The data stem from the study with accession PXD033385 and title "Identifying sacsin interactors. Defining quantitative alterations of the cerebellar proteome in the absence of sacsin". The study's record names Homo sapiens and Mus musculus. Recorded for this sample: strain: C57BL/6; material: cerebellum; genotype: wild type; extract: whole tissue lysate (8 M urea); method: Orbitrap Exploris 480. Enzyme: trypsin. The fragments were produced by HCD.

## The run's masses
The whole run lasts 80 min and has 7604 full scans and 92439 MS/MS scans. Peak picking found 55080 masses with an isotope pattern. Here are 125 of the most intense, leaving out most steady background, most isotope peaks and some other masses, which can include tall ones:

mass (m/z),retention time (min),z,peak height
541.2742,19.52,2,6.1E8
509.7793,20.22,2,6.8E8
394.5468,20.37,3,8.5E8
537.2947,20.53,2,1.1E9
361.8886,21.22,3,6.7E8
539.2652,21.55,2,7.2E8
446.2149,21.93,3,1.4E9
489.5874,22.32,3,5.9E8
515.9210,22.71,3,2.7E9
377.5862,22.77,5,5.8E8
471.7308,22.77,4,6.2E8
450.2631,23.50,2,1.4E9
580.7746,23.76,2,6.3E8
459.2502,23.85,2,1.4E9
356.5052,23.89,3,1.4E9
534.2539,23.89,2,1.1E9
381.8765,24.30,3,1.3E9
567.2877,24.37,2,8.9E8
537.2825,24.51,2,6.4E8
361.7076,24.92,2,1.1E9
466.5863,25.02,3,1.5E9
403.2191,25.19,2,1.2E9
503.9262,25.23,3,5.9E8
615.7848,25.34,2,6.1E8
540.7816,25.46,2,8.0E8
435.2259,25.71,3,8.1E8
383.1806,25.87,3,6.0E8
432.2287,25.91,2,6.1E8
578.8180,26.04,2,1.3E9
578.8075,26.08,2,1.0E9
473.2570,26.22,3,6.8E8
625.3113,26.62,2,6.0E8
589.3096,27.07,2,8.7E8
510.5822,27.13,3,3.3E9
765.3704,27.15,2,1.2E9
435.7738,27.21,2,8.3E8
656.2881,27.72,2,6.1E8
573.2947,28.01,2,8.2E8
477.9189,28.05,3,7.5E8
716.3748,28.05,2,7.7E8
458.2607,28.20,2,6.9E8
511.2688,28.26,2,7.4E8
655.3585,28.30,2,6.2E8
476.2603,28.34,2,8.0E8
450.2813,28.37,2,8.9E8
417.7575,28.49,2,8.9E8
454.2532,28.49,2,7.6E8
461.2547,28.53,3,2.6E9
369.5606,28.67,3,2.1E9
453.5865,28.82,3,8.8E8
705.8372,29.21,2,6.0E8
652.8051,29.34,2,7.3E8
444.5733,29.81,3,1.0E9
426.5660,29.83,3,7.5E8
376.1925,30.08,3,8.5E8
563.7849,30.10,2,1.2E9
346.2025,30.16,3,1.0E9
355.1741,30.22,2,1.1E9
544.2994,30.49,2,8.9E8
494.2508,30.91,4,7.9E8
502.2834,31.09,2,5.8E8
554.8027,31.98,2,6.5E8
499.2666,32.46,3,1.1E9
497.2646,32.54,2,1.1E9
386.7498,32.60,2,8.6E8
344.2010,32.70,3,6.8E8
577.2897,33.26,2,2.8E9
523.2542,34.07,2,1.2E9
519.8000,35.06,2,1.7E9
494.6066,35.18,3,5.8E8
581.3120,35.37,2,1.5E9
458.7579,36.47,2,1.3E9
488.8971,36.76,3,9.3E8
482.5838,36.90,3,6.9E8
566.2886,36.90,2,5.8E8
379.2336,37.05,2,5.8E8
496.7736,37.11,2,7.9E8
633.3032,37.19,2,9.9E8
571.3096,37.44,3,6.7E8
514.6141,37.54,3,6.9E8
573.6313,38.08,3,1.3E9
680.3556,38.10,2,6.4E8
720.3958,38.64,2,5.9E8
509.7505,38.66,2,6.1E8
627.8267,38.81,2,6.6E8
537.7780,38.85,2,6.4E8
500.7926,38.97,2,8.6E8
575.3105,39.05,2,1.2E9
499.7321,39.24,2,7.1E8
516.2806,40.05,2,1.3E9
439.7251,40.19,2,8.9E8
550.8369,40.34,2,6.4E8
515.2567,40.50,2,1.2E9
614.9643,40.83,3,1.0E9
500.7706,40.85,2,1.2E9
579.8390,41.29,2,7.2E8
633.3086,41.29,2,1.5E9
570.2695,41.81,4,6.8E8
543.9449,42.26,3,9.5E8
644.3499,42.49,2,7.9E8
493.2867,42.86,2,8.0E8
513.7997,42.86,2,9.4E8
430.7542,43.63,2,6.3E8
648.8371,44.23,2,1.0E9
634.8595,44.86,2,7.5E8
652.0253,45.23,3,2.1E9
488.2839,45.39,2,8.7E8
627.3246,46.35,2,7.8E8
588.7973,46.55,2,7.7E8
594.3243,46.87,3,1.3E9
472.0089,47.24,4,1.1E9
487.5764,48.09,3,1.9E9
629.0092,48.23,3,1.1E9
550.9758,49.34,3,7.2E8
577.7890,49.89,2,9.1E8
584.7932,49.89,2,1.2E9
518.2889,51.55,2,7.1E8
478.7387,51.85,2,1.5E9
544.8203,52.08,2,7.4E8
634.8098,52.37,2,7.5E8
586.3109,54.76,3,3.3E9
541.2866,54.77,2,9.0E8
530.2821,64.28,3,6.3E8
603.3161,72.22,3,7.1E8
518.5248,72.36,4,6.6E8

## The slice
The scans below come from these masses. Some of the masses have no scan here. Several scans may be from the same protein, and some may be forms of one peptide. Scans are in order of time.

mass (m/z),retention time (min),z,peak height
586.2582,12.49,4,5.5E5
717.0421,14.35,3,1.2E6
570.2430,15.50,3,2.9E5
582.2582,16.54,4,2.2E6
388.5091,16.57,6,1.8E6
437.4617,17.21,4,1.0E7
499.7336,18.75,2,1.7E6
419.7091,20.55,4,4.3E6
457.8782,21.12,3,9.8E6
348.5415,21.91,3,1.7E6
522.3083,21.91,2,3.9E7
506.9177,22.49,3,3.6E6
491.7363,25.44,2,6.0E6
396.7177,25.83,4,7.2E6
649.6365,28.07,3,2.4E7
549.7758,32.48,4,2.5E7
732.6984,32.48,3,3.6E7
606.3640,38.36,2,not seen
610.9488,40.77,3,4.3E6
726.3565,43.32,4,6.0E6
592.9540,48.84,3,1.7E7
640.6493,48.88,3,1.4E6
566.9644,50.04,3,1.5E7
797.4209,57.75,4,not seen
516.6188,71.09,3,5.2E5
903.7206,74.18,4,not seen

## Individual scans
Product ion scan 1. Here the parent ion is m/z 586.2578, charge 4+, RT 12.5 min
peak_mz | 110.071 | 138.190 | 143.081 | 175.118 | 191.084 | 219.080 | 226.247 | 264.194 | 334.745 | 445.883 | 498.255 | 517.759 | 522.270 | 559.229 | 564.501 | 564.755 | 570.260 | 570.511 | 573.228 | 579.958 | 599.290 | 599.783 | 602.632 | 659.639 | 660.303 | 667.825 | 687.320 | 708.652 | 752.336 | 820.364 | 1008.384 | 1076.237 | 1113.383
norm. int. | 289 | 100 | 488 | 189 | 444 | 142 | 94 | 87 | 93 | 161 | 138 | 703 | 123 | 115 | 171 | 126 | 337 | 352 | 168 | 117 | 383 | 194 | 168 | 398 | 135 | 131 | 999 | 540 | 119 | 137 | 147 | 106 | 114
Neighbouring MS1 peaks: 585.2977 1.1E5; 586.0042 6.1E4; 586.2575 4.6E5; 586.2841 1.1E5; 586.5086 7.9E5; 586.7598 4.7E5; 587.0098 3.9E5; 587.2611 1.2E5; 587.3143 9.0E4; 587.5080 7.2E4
Leading candidate: SMM(ox)GDREGQHYPERHGGPER (prob. 0.90)
Explained peaks:
175.118,y1
517.759,y9++
599.290,y10++
667.825,y11++
659.639,y17+++
708.652,y18+++
752.336,y19+++
564.501,y19++++
219.080,b2
1008.384,b9
573.228,b10++
191.084,a2
570.260,precursor-CH4SO++++
110.071,H immonium
564.755,y19++++ M+1
570.511,precursor-CH4SO++++ M+1

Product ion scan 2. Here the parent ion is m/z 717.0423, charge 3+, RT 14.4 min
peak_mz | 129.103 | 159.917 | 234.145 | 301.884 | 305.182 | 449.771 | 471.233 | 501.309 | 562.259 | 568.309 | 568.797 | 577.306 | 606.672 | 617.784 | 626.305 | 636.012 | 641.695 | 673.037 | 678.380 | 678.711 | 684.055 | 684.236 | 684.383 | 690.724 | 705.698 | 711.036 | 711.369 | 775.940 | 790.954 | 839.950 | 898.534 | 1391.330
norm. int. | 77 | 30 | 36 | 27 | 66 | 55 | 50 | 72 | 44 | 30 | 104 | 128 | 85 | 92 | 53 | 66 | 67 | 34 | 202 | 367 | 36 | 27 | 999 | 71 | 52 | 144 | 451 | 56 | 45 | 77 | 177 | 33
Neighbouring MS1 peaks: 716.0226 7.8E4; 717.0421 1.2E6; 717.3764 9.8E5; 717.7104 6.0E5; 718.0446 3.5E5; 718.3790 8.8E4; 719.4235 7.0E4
Leading candidate: QRADSRES(ph)LKPATKPVASK (prob. 0.45); alternatively QRADS(ph)RESLKPATKPVASK (prob. 0.40)
Explained peaks (first sequence):
234.145,y2
305.182,y3
501.309,y5
898.534,y9
449.771,y9++
839.950,y15++
471.233,b4
562.259,b9++
626.305,b10++
129.103,y1-H2O
790.954,y15-H3PO4++
577.306,b10-H3PO4++
617.784,b10-NH3++
684.383,precursor-H3PO4+++
711.036,precursor-H2O+++
711.369,precursor-NH3+++

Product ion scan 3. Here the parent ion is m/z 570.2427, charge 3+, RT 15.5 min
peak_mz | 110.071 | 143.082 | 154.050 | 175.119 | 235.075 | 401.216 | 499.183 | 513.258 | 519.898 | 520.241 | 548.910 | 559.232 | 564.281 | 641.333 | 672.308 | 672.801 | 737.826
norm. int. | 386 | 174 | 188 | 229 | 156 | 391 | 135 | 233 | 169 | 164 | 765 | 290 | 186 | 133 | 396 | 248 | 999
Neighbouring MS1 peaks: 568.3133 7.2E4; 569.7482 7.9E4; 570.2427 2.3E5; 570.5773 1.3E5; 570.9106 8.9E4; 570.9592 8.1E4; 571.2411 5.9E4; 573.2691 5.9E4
Leading candidate: SM(ox)MGDREGQHYPER (prob. 0.90)
Explained peaks:
175.119,y1
401.216,y3
564.281,y4
672.308,y11++
737.826,y12++
235.075,b2
548.910,precursor-CH4SO+++
110.071,H immonium

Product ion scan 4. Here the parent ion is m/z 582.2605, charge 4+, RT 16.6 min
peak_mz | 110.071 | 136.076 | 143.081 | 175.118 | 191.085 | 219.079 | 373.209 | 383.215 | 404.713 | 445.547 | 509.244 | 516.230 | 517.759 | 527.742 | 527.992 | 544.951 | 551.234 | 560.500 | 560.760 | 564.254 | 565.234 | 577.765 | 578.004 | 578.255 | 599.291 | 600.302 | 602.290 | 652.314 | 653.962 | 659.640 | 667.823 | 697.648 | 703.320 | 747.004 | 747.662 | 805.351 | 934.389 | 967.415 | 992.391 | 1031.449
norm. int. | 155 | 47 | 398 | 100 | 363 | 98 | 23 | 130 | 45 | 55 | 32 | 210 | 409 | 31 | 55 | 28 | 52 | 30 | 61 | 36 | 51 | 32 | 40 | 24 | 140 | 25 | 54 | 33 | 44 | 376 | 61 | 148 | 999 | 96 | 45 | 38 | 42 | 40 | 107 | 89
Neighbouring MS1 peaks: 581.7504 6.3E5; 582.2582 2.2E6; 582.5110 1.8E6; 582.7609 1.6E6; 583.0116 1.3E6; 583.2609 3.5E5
Against scan 1, this peptide measures about 15.99 Da lighter. The peaks in common include scan 1's b2, y1, y9++, y10++, y11++ and y17+++. Shifted by that mass, divided by the ion's charge: scan 1's b9 to 992.391, b10++ to 565.234, y18+++ to 703.320, y19+++ to 747.004, y19++++ to 560.500.
Leading candidate: SMMGDREGQHYPERHGGPER (prob. 0.99)
Explained peaks:
175.118,y1
652.314,y6
404.713,y7++
517.759,y9++
599.291,y10++
667.823,y11++
445.547,y11+++
602.290,y15+++
659.640,y17+++
703.320,y18+++
527.742,y18++++
747.004,y19+++
560.500,y19++++
219.079,b2
992.391,b9
565.234,b10++
509.244,y9-NH3++
191.085,a2
578.004,precursor-NH3++++
110.071,H immonium
136.076,Y immonium
527.992,y18++++ M+1
578.255,precursor-NH3++++ M+1

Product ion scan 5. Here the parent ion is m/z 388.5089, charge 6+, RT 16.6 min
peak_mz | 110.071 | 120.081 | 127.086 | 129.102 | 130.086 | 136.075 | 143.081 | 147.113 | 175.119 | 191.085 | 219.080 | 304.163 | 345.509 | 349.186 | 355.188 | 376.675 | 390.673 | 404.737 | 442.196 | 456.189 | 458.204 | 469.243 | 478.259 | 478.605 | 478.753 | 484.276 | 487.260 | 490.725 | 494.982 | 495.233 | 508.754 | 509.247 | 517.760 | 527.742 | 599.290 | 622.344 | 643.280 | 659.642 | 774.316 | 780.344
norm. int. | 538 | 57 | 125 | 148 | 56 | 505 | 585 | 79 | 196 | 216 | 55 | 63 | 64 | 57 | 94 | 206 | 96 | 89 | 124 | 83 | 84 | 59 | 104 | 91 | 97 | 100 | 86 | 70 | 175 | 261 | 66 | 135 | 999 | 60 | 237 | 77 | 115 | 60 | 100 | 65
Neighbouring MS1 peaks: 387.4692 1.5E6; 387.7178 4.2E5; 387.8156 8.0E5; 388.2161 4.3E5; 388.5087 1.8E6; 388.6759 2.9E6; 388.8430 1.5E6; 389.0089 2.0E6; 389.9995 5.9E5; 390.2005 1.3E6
The same neutral mass as scan 4, at another charge and at about the same time. Shared peaks include scan 4's b2, y1, y9++, y10++ and y17+++.
Leading candidate: SMMGDREGQHYPERHGGPER (prob. 0.90)
Explained peaks:
175.119,y1
304.163,y2
517.760,y9++
345.509,y9+++
599.290,y10++
659.642,y17+++
219.080,b2
508.754,y9-H2O++
509.247,y9-NH3++
191.085,a2
110.071,H immonium
136.075,Y immonium

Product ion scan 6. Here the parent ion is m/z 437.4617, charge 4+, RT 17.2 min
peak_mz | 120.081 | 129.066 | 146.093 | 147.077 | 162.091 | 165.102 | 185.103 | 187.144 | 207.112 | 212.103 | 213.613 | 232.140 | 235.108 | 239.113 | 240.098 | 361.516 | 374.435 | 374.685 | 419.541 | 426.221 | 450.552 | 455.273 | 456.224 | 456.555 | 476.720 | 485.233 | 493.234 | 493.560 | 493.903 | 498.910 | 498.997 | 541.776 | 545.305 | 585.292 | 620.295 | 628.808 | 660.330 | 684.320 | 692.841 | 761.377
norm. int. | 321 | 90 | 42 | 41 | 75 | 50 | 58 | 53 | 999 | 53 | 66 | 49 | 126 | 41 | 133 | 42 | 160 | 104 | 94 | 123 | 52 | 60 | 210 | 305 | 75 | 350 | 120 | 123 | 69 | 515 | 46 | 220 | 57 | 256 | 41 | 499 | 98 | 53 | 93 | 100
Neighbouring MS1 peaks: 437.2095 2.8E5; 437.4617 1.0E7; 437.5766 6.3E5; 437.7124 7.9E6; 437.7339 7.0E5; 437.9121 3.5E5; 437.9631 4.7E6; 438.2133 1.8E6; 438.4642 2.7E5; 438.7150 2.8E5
Leading candidate: SFQQSSLGRDSQGHGR (prob. 0.99)
Explained peaks:
232.140,y2
185.103,y3++
426.221,y4
213.613,y4++
485.233,y9++
541.776,y10++
361.516,y10+++
585.292,y11++
628.808,y12++
419.541,y12+++
692.841,y13++
235.108,b2
476.720,y9-NH3++
620.295,y12-NH3++
684.320,y13-NH3++
207.112,a2
120.081,F immonium

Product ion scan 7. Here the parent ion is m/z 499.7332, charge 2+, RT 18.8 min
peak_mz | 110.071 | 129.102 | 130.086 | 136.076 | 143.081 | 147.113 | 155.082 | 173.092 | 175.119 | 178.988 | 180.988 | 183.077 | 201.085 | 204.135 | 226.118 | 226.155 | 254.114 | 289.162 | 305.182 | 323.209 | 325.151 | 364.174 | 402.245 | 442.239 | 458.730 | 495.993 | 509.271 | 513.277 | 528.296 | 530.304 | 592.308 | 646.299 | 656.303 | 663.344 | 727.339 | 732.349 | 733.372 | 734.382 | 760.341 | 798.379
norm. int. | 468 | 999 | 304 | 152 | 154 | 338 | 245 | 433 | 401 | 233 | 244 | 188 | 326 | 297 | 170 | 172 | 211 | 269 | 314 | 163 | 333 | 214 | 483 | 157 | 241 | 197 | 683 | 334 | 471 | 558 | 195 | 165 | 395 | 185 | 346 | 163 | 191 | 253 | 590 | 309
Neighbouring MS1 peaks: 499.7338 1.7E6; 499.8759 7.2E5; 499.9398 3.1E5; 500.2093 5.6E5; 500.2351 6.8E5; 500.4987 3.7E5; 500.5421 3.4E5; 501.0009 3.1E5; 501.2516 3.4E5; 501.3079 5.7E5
Leading candidate: EAAAM(ox)GFTGK (prob. 0.99)
Explained peaks:
147.113,y1
204.135,y2
305.182,y3
509.271,y5
656.303,y6
727.339,y7
364.174,y7++
798.379,y8
201.085,b2
129.102,y1-H2O
130.086,y1-NH3
592.308,y6-CH4SO
663.344,y7-CH4SO
734.382,y8-CH4SO
183.077,b2-H2O
254.114,b3-H2O
325.151,b4-H2O
173.092,a2

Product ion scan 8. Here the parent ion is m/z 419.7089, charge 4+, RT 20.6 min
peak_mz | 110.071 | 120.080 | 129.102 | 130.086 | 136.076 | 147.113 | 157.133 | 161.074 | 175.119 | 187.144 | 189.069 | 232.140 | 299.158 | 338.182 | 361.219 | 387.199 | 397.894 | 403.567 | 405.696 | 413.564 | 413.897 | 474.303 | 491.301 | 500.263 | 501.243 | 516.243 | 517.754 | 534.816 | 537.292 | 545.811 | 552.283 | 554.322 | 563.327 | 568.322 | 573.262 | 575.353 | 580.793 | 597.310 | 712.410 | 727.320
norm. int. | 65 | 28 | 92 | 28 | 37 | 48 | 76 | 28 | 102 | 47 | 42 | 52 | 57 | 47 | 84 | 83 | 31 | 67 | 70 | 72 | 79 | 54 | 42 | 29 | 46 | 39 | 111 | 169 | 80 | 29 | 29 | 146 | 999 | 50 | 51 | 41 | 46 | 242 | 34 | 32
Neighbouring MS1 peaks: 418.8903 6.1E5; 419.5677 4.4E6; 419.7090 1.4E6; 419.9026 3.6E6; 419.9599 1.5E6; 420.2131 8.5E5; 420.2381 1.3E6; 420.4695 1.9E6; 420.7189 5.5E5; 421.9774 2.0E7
Leading candidate: RTEEGPT(-h2o)LSYGRDGR (prob. 0.35)
Explained peaks:
175.119,y1
232.140,y2
405.696,y7++
552.283,y10++
580.793,y11++
387.199,b3
516.243,b4
573.262,b5
501.243,b14+++
136.076,Y immonium

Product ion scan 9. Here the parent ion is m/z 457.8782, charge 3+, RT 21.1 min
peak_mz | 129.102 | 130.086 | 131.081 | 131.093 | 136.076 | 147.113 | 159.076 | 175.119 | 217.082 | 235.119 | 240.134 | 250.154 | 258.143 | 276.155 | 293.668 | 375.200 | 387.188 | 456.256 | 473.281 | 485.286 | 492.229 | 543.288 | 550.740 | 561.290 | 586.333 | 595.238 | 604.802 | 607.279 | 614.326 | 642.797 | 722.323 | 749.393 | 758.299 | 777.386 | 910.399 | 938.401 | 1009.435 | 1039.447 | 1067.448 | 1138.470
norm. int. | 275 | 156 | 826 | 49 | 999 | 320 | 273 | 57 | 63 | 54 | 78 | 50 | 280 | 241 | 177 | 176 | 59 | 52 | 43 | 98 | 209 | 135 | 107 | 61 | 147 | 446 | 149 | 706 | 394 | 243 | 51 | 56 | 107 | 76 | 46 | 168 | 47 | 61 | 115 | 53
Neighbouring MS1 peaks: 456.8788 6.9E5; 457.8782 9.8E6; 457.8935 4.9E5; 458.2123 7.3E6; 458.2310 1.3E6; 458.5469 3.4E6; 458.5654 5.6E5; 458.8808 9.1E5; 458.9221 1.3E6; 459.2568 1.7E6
Leading candidate: SALRDAYCSEEK (prob. 0.99)
Explained peaks:
147.113,y1
276.155,y2
492.229,y4
595.238,y5
758.299,y6
550.740,y9++
607.279,y10++
642.797,y11++
159.076,b2
543.288,b5
614.326,b6
777.386,b7
129.102,y1-H2O
130.086,y1-NH3
258.143,y2-H2O
387.188,y3-H2O
131.081,a2
586.333,a6
749.393,a7
217.082,internal-SE
456.256,internal-ALRD
136.076,Y immonium

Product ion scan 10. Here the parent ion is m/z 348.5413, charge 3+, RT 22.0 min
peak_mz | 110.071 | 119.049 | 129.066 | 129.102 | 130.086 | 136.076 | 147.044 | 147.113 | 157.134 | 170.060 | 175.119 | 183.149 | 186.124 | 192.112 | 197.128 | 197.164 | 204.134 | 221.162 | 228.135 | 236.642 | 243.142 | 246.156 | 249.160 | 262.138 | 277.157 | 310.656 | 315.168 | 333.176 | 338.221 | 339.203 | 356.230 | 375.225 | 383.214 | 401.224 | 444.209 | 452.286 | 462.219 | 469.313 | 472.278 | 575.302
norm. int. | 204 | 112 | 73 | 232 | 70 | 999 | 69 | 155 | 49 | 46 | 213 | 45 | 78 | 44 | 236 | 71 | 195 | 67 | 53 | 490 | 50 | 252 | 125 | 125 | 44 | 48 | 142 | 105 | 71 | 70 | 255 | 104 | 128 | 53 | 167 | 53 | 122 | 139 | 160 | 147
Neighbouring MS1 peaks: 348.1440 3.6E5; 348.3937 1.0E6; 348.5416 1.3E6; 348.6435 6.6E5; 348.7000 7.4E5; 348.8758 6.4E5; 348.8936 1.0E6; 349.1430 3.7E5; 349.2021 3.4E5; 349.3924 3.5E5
Leading candidate: KNIILEEGK (prob. 0.99)
Explained peaks:
147.113,y1
204.134,y2
333.176,y3
462.219,y4
575.302,y5
243.142,b2
356.230,b3
469.313,b4
129.102,y1-H2O
130.086,y1-NH3
186.124,y2-H2O
315.168,y3-H2O
444.209,y4-H2O
338.221,b3-H2O
339.203,b3-NH3
452.286,b4-NH3

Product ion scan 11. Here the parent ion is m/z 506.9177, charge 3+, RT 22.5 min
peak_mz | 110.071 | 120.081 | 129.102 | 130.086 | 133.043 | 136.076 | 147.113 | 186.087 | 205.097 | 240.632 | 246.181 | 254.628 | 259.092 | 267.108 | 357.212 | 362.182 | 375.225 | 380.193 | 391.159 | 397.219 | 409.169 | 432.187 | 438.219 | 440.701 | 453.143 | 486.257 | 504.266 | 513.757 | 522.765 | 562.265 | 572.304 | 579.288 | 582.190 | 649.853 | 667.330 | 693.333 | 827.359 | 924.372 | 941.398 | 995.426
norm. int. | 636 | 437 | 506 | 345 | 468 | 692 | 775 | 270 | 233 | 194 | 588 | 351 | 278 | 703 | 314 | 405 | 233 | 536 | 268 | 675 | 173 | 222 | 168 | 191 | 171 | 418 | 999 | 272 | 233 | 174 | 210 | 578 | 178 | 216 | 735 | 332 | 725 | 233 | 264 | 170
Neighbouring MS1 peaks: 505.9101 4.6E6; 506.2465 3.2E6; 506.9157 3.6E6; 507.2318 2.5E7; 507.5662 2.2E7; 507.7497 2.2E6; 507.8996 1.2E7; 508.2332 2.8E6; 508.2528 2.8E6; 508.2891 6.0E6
Leading candidate: HELQANC(cam)YEKVK (prob. 0.98)
Explained peaks:
147.113,y1
246.181,y2
267.108,b2
380.193,b3
254.628,b4++
579.288,b5
693.333,b6
129.102,y1-H2O
130.086,y1-NH3
362.182,b3-H2O
562.265,b5-NH3
357.212,internal-EKV
453.143,internal-C(cam)YE
110.071,H immonium
133.043,C(cam) immonium
136.076,Y immonium

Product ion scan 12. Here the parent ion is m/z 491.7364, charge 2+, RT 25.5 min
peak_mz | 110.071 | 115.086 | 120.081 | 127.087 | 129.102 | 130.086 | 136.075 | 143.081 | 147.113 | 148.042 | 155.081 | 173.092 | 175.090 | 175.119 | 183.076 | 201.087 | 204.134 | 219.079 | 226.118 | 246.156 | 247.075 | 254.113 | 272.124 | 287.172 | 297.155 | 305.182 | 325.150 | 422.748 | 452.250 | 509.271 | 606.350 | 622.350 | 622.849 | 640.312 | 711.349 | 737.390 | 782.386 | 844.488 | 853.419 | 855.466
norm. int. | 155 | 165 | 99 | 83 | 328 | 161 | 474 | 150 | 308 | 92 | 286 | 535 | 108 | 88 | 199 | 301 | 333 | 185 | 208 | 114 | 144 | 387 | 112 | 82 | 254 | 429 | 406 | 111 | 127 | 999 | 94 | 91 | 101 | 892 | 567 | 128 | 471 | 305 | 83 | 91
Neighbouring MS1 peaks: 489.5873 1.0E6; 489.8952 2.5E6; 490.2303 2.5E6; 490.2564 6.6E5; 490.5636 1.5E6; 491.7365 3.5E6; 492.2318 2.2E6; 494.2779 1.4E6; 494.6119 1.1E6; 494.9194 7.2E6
Relative to scan 7, the neutral mass is about 15.99 Da lighter. Shared peaks include that scan's b2, y1, y2, y3 and y5. Moved by the same mass: scan 7's y6 to 640.312, y7 to 711.349, y8 to 782.386.
Leading candidate: EAAAMGFTGK (prob. 0.99)
Explained peaks:
147.113,y1
204.134,y2
305.182,y3
452.250,y4
509.271,y5
640.312,y6
711.349,y7
782.386,y8
853.419,y9
201.087,b2
272.124,b3
129.102,y1-H2O
130.086,y1-NH3
287.172,y3-H2O
183.076,b2-H2O
254.113,b3-H2O
325.150,b4-H2O
173.092,a2
115.086,internal-AA-CO
143.081,internal-AA
120.081,F immonium

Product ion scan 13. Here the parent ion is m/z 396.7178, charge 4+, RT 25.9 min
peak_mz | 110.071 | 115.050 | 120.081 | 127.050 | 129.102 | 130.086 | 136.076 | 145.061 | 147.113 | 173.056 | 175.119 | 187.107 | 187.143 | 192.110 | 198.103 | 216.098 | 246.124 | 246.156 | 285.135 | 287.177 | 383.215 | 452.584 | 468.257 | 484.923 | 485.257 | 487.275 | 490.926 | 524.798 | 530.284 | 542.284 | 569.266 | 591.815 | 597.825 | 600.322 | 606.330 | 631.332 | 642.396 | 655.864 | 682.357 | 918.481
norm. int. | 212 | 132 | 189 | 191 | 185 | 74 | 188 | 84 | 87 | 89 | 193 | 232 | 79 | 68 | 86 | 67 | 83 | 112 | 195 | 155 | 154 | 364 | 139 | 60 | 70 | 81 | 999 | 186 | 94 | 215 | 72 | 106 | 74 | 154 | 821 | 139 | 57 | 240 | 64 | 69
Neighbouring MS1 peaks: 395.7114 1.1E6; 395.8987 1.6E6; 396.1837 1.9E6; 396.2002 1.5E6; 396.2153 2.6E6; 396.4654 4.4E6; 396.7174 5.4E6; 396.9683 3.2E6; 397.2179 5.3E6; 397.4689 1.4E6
Leading candidate: IDRPEAISEERLR (prob. 0.99)
Explained peaks:
175.119,y1
287.177,y4++
487.275,y8++
600.322,y10++
452.584,y11+++
490.926,y12+++
682.357,b6
591.815,y10-NH3++

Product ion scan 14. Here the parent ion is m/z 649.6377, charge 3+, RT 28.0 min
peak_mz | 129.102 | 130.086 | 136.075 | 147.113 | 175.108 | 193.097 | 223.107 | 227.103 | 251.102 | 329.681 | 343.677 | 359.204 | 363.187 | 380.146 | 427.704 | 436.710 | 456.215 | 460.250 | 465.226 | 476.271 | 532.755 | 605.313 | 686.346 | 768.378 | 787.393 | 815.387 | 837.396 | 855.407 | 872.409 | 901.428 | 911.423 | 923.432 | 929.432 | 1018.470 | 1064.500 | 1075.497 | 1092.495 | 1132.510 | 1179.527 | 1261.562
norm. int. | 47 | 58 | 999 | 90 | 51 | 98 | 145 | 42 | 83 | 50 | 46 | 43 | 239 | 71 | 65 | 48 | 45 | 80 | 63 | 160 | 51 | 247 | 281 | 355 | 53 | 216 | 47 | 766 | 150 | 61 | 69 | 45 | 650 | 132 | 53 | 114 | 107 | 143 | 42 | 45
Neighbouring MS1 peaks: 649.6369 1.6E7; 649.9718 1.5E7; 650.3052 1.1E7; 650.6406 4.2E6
Leading candidate: TTRTPEEGGYSYEISEK (prob. 0.99)
Explained peaks:
147.113,y1
363.187,y3
476.271,y4
605.313,y5
768.378,y6
855.407,y7
1018.470,y8
1075.497,y9
1132.510,y10
1261.562,y11
923.432,y16++
359.204,b3
460.250,b4
686.346,b6
343.677,b6++
815.387,b7
872.409,b8
436.710,b8++
929.432,b9
1092.495,b10
1179.527,b11
129.102,y1-H2O
130.086,y1-NH3
837.396,y7-H2O
427.704,b8-H2O++
911.423,b9-H2O
456.215,b9-H2O++
175.108,a2
787.393,a7
1064.500,a10
223.107,internal-YS-CO
227.103,internal-PE
251.102,internal-YS
380.146,internal-SYE
136.075,Y immonium

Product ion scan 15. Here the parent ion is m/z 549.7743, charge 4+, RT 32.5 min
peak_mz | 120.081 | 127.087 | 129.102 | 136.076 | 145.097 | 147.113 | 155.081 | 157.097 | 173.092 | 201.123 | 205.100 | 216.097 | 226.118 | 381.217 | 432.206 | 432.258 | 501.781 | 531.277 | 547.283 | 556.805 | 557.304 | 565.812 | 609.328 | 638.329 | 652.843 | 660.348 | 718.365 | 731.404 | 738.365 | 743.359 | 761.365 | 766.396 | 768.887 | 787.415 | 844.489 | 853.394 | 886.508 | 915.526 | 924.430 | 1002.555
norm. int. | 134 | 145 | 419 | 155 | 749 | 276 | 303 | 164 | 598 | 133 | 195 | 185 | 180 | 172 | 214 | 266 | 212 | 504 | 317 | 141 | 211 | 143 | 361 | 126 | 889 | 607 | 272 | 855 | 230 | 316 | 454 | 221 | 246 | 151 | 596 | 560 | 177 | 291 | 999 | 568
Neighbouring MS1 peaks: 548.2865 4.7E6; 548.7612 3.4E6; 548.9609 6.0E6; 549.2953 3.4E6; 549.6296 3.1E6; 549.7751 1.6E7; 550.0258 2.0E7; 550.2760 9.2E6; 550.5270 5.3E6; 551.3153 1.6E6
Leading candidate: KTSDVETMSSQSALALDERK (prob. 0.99)
Explained peaks:
147.113,y1
432.258,y3
547.283,y4
731.404,y6
844.489,y7
915.526,y8
1002.555,y9
501.781,y9++
565.812,y10++
609.328,y11++
652.843,y12++
718.365,y13++
768.887,y14++
432.206,b4
531.277,b5
761.365,b7
129.102,y1-H2O
556.805,y10-H2O++
557.304,y10-NH3++
743.359,b7-H2O
216.097,internal-SQ

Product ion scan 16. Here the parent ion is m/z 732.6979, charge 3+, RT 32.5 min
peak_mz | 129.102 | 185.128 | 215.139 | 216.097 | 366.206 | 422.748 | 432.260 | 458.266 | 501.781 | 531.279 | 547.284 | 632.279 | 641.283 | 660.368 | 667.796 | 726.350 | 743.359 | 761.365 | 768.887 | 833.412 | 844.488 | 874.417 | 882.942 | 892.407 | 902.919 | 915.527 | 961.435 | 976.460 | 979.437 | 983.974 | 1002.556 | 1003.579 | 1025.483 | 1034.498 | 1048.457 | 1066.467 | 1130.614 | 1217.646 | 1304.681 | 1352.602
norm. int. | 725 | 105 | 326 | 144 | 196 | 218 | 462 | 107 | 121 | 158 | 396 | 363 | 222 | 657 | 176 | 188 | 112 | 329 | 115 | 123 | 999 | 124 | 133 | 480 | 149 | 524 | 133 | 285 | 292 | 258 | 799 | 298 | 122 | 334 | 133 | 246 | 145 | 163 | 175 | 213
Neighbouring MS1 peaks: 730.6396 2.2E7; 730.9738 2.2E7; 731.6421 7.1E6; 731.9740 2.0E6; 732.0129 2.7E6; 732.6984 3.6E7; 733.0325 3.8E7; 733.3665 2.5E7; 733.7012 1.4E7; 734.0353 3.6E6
The same neutral mass as scan 15, at another charge and at about the same time. Recurring here: that scan's b7, y3, y4, y7, y8, y9, y9++ and y14++.
Leading candidate: KTSDVETMSSQSALALDERK (prob. 0.99)
Explained peaks:
432.260,y3
547.284,y4
660.368,y5
366.206,y6++
844.488,y7
422.748,y7++
915.527,y8
458.266,y8++
1002.556,y9
501.781,y9++
1130.614,y10
1217.646,y11
1304.681,y12
768.887,y14++
833.412,y15++
882.942,y16++
983.974,y18++
1034.498,y19++
531.279,b5
761.365,b7
892.407,b8
979.437,b9
1066.467,b10
641.283,b12++
1352.602,b13
1025.483,b19++
129.102,y1-H2O
743.359,b7-H2O
961.435,b9-H2O
1048.457,b10-H2O
632.279,b12-H2O++
667.796,b13-H2O++
185.128,internal-AL
216.097,internal-SQ

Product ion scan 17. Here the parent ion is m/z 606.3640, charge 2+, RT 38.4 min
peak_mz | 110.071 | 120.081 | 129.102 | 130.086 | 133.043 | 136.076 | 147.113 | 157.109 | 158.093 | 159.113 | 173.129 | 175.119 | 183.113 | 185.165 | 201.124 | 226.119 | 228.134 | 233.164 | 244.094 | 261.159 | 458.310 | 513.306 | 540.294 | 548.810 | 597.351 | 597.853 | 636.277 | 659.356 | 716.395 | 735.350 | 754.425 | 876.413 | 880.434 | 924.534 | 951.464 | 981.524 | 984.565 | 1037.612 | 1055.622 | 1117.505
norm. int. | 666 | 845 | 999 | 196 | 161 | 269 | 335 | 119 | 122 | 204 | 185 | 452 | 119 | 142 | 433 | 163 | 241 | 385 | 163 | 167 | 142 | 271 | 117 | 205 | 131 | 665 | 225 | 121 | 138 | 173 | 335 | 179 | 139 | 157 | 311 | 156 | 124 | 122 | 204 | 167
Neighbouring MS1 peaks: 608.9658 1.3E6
Leading candidate: RAIGNIELGIR (prob. 0.99)
Explained peaks:
175.119,y1
458.310,y4
1055.622,y10
754.425,b7
924.534,b9
1037.612,b10
157.109,y1-H2O
158.093,y1-NH3
597.351,precursor-H2O++
597.853,precursor-NH3++

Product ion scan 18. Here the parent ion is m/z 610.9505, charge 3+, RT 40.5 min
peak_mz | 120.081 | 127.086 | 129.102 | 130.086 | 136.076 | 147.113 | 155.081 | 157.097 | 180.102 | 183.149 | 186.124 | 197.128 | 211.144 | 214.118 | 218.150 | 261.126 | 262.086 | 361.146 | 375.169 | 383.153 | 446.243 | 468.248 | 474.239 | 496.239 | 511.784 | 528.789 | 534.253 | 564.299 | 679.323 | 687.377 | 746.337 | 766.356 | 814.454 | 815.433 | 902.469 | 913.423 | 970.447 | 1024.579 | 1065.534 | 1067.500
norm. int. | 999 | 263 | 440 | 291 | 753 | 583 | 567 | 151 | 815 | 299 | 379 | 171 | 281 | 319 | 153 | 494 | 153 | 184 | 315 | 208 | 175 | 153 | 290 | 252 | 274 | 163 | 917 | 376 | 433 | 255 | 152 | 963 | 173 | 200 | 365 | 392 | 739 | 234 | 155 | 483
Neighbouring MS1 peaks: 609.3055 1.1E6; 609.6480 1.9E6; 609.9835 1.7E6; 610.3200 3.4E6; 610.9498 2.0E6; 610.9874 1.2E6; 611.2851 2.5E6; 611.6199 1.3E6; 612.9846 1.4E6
Leading candidate: ESSPLYSPGFSDSTSAAK (prob. 0.90)
Explained peaks:
147.113,y1
218.150,y2
564.299,y6
679.323,y7
766.356,y8
913.423,y9
970.447,y10
1067.500,y11
534.253,y11++
129.102,y1-H2O
130.086,y1-NH3
180.102,y4-NH3++
375.169,y8-NH3++
383.153,b4-H2O
496.239,b5-H2O
746.337,b7-H2O
127.086,internal-PG-CO
155.081,internal-PG
183.149,internal-PL-CO
211.144,internal-PL
120.081,F immonium
136.076,Y immonium

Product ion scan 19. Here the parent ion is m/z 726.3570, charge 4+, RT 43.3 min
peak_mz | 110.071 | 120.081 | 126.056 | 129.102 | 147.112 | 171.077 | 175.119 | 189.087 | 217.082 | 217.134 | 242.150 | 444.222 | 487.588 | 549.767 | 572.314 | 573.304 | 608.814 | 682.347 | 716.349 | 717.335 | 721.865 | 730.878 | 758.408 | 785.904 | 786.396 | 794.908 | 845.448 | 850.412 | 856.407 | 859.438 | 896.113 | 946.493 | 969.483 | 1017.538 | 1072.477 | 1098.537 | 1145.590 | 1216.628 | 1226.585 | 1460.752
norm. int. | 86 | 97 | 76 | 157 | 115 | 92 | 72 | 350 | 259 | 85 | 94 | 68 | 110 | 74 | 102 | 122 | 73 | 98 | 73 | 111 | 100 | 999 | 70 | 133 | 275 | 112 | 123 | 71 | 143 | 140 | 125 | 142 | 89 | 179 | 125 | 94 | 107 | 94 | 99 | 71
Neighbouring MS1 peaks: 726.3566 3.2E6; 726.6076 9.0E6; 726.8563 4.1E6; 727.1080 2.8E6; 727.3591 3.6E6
Leading candidate: SEPVKEEGSELEQPFAQATSSVGPDRK (prob. 0.99)
Explained peaks:
147.112,y1
572.314,y5
758.408,y7
845.448,y8
946.493,y9
1017.538,y10
1145.590,y11
573.304,y11++
1216.628,y12
608.814,y12++
682.347,y13++
1460.752,y14
730.878,y14++
487.588,y14+++
794.908,y15++
859.438,y16++
896.113,y25+++
217.082,b2
856.407,b8
1072.477,b10
129.102,y1-H2O
785.904,y15-H2O++
786.396,y15-NH3++
850.412,y16-H2O++
189.087,a2
444.222,internal-QPFA
120.081,F immonium

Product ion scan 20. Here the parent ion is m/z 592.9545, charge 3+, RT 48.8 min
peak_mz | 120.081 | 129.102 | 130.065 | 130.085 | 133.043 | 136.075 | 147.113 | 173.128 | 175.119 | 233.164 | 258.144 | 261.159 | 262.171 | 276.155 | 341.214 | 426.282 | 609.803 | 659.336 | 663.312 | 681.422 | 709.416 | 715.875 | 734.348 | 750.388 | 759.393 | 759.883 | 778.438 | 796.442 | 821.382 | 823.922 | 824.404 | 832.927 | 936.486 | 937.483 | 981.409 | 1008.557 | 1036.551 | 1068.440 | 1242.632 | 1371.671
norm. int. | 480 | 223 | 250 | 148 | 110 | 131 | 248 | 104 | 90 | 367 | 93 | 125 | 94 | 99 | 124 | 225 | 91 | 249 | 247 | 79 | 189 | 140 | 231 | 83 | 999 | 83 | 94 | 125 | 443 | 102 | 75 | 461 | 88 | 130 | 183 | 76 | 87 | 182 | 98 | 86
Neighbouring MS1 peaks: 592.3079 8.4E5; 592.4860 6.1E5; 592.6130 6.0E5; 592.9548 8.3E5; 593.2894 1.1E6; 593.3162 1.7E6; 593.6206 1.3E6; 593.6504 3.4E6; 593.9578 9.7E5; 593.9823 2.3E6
Leading candidate: VRGLPWSC(cam)SAEEVMR (prob. 0.99)
Explained peaks:
175.119,y1
663.312,y5
734.348,y6
821.382,y7
981.409,y8
1068.440,y9
426.282,b4
262.171,b5++
709.416,b6
796.442,b7
120.081,b2-NH3++
778.438,b7-H2O
681.422,a6
133.043,C(cam) immonium

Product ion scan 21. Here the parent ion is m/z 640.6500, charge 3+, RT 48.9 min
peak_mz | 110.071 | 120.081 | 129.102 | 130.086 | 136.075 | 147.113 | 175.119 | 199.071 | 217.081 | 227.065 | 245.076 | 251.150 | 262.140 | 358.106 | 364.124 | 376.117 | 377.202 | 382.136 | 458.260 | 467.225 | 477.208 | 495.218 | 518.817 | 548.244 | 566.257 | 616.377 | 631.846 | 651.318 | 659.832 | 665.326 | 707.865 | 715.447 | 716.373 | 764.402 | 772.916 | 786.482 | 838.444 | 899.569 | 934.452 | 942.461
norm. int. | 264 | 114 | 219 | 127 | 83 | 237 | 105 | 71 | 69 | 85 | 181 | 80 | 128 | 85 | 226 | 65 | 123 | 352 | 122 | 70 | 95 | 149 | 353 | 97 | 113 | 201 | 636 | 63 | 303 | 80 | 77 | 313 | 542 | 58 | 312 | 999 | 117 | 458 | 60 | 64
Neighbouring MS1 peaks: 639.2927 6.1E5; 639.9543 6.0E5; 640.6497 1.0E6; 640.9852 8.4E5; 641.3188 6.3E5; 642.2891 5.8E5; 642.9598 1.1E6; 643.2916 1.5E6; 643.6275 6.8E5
Leading candidate: EDMIIDRINENSITEK (prob. 0.45); alternatively EDMLIDRINENSITEK (prob. 0.45)
Explained peaks (first sequence):
147.113,y1
377.202,y3
934.452,y8
659.832,y11++
716.373,y12++
772.916,y13++
838.444,y14++
245.076,b2
376.117,b3
129.102,y1-H2O
130.086,y1-NH3
651.318,y11-NH3++
707.865,y12-NH3++
764.402,y13-NH3++
227.065,b2-H2O
358.106,b3-H2O
217.081,a2

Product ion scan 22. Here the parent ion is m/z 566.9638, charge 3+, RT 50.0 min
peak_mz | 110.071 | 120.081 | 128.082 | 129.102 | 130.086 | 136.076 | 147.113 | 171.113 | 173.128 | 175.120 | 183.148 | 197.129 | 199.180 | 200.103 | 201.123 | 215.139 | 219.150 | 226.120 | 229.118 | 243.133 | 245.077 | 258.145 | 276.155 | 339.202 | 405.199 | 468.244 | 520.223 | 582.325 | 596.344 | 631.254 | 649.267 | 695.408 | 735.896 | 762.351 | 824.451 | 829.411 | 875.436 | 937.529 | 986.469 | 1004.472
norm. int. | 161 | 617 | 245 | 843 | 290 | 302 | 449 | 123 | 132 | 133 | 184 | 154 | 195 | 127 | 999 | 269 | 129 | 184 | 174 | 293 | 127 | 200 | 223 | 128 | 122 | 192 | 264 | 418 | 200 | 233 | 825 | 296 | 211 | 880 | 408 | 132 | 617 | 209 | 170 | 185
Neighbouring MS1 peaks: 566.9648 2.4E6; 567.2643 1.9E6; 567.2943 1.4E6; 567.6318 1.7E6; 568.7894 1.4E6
Leading candidate: DIKPQLELIEDEEK (prob. 0.99)
Explained peaks:
147.113,y1
276.155,y2
405.199,y3
520.223,y4
649.267,y5
762.351,y6
875.436,y7
1004.472,y8
229.118,b2
582.325,b5
695.408,b6
824.451,b7
937.529,b8
129.102,y1-H2O
130.086,y1-NH3
258.145,y2-H2O
631.254,y5-H2O
986.469,y8-H2O
339.202,b3-H2O
201.123,a2
215.139,internal-LE-CO
226.120,internal-PQ
243.133,internal-LE
245.077,internal-ED
468.244,internal-PQLE

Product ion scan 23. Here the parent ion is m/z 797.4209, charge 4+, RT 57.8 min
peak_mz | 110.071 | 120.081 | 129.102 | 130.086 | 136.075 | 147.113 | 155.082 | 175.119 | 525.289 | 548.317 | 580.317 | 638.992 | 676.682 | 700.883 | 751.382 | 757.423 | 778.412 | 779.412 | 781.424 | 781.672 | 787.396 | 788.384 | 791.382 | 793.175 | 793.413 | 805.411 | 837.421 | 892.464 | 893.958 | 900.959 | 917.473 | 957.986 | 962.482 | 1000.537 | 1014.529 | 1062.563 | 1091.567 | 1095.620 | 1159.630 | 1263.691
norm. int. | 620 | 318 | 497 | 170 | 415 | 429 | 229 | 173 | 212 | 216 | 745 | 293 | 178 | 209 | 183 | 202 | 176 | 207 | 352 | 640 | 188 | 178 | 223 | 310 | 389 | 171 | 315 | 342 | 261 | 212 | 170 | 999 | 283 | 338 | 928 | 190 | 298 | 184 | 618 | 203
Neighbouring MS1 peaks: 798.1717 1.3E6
Leading candidate: HLDRVDSILLTHIGDDNLPGINSM(ox)LQRK (prob. 0.90)
Explained peaks:
147.113,y1
778.412,y6
892.464,y7
1062.563,y9
1159.630,y10
580.317,y10++
751.382,y13++
837.421,y15++
893.958,y16++
962.482,y17++
525.289,b9++
1263.691,b11
700.883,b12++
757.423,b13++
900.959,b16++
957.986,b17++
638.992,b17+++
1014.529,b18++
676.682,b18+++
1091.567,b20++
129.102,y1-H2O
130.086,y1-NH3
1095.620,y10-CH4SO
548.317,y10-CH4SO++
805.411,y15-CH4SO++
781.424,precursor-CH4SO++++
793.175,precursor-NH3++++
155.082,internal-PG
110.071,H immonium
781.672,precursor-CH4SO++++ M+1

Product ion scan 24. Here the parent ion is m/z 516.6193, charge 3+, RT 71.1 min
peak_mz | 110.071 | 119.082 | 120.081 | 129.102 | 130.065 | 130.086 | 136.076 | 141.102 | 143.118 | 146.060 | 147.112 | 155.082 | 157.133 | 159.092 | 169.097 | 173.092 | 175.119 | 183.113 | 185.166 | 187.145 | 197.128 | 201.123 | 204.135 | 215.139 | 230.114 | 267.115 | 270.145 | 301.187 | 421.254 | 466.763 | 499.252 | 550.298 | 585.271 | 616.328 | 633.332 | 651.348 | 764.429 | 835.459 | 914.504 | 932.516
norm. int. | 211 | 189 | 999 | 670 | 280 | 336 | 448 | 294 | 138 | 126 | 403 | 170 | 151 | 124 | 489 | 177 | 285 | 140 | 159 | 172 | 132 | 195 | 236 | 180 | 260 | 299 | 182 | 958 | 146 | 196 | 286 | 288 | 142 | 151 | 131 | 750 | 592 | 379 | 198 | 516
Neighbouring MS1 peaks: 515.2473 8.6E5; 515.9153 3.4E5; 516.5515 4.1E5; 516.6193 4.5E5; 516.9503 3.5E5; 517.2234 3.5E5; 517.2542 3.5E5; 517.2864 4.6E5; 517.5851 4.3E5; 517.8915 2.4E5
Leading candidate: TQSSLVPALTEFVR (prob. 0.99)
Explained peaks:
175.119,y1
421.254,y3
550.298,y4
651.348,y5
764.429,y6
835.459,y7
932.516,y8
466.763,y8++
230.114,b2
616.328,b6
633.332,y5-H2O
914.504,y8-H2O
499.252,b5-H2O
141.102,internal-PA-CO
169.097,internal-PA
183.113,internal-SL-H2O
187.145,internal-LT-CO
197.128,internal-VP
201.123,internal-SL
215.139,internal-LT
120.081,F immonium

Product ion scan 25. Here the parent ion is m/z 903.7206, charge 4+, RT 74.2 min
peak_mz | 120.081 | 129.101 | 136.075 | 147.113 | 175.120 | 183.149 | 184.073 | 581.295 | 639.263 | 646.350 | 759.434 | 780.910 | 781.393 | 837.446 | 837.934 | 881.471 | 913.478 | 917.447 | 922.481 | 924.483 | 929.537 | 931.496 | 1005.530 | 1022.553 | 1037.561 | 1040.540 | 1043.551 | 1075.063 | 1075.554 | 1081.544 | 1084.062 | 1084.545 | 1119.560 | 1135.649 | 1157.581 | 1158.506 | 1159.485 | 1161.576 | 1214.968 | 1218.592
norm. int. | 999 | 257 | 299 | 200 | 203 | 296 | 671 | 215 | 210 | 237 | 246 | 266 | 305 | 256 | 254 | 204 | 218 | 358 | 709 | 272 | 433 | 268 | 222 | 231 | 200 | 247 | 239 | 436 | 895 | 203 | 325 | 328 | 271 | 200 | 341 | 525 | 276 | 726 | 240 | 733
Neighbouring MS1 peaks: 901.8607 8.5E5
Leading candidate: TVRM(ox)YPFQIHSIALSTFASLIGPFGGFFASGFK via the M+1 peak (prob. 0.70); alternatively TVRMYPFQIH(ox)SIALSTFASLIGPFGGFFASGFK via the M+1 peak (prob. 0.10); alternatively TVRMYP(ox)FQIHSIALSTFASLIGPFGGFFASGFK via the M+1 peak (prob. 0.05)
Explained peaks (first sequence):
147.113,y1
917.447,y9
1161.576,y11
581.295,y11++
1218.592,y12
780.910,b13++
837.446,b14++
931.496,b16++
1040.540,b18++
1084.062,b19++
129.101,y1-H2O
922.481,b16-H2O++
1075.063,b19-H2O++
1075.554,b19-NH3++
120.081,F immonium
136.075,Y immonium

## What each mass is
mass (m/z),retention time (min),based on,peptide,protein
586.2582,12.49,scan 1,SMM(ox)GDREGQHYPERHGGPER,Safb
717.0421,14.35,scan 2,QRADSRES(ph)LKPATKPVASK (site uncertain),Map1b
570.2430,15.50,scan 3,SM(ox)MGDREGQHYPER,Safb
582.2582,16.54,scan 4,SMMGDREGQHYPERHGGPER,Safb
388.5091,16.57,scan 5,SMMGDREGQHYPERHGGPER,Safb
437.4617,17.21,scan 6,SFQQSSLGRDSQGHGR,Matr3
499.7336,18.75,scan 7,EAAAM(ox)GFTGK,Clybl
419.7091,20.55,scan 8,RTEEGPT(-h2o)LSYGRDGR (only a guess),"Matr3, if the peptide is right"
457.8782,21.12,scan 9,SALRDAYCSEEK,Map1b
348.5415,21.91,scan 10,KNIILEEGK,Cfl1
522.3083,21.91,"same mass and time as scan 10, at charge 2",KNIILEEGK,Cfl1
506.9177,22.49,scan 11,HELQANC(cam)YEKVK,a variant or close relative of Cfl1
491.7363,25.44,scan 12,EAAAMGFTGK,Clybl
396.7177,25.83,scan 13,IDRPEAISEERLR,Sar1b
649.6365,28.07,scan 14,TTRTPEEGGYSYEISEK,Map1b
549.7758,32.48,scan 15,KTSDVETMSSQSALALDERK,Map1b
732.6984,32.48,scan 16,KTSDVETMSSQSALALDERK,Map1b
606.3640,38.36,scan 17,RAIGNIELGIR,Map1b
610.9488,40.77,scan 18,ESSPLYSPGFSDSTSAAK,Map1b
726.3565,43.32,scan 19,SEPVKEEGSELEQPFAQATSSVGPDRK,Safb (or a close relative)
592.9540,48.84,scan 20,VRGLPWSC(cam)SAEEVMR,Hnrnph2
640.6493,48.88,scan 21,EDMIIDRINENSITEK (I or L uncertain),Scn1a
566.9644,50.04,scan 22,DIKPQLELIEDEEK,Map1b
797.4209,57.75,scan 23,HLDRVDSILLTHIGDDNLPGINSM(ox)LQRK,Map1b
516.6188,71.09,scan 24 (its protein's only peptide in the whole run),TQSSLVPALTEFVR,Cuta (rests on one peptide)
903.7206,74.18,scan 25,TVRM(ox)YPFQIHSIALSTFASLIGPFGGFFASGFK via the M+1 peak (site uncertain),Cds2

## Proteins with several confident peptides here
- Scans 1, 3, 4, 5 and 19: 3 peptides of Scaffold attachment factor B1 (Safb, D3YXK2). These scans cover residues 227-253 and 792-811 of its 937 residues. 1 of the peptides could also come from a close relative.
- Scans 2, 9, 14, 15, 16, 17, 18, 22 and 23: 8 peptides of Microtubule-associated protein 1B (Map1b, P14873). These scans cover residues 54-64, 300-327, 537-555, 850-863, 1217-1228, 1472-1491, 1787-1804 and 1942-1958 of its 2464 residues.
- Scans 10 and 11: 2 peptides of Cofilin-1 (Cfl1, P18760) or of its close relatives.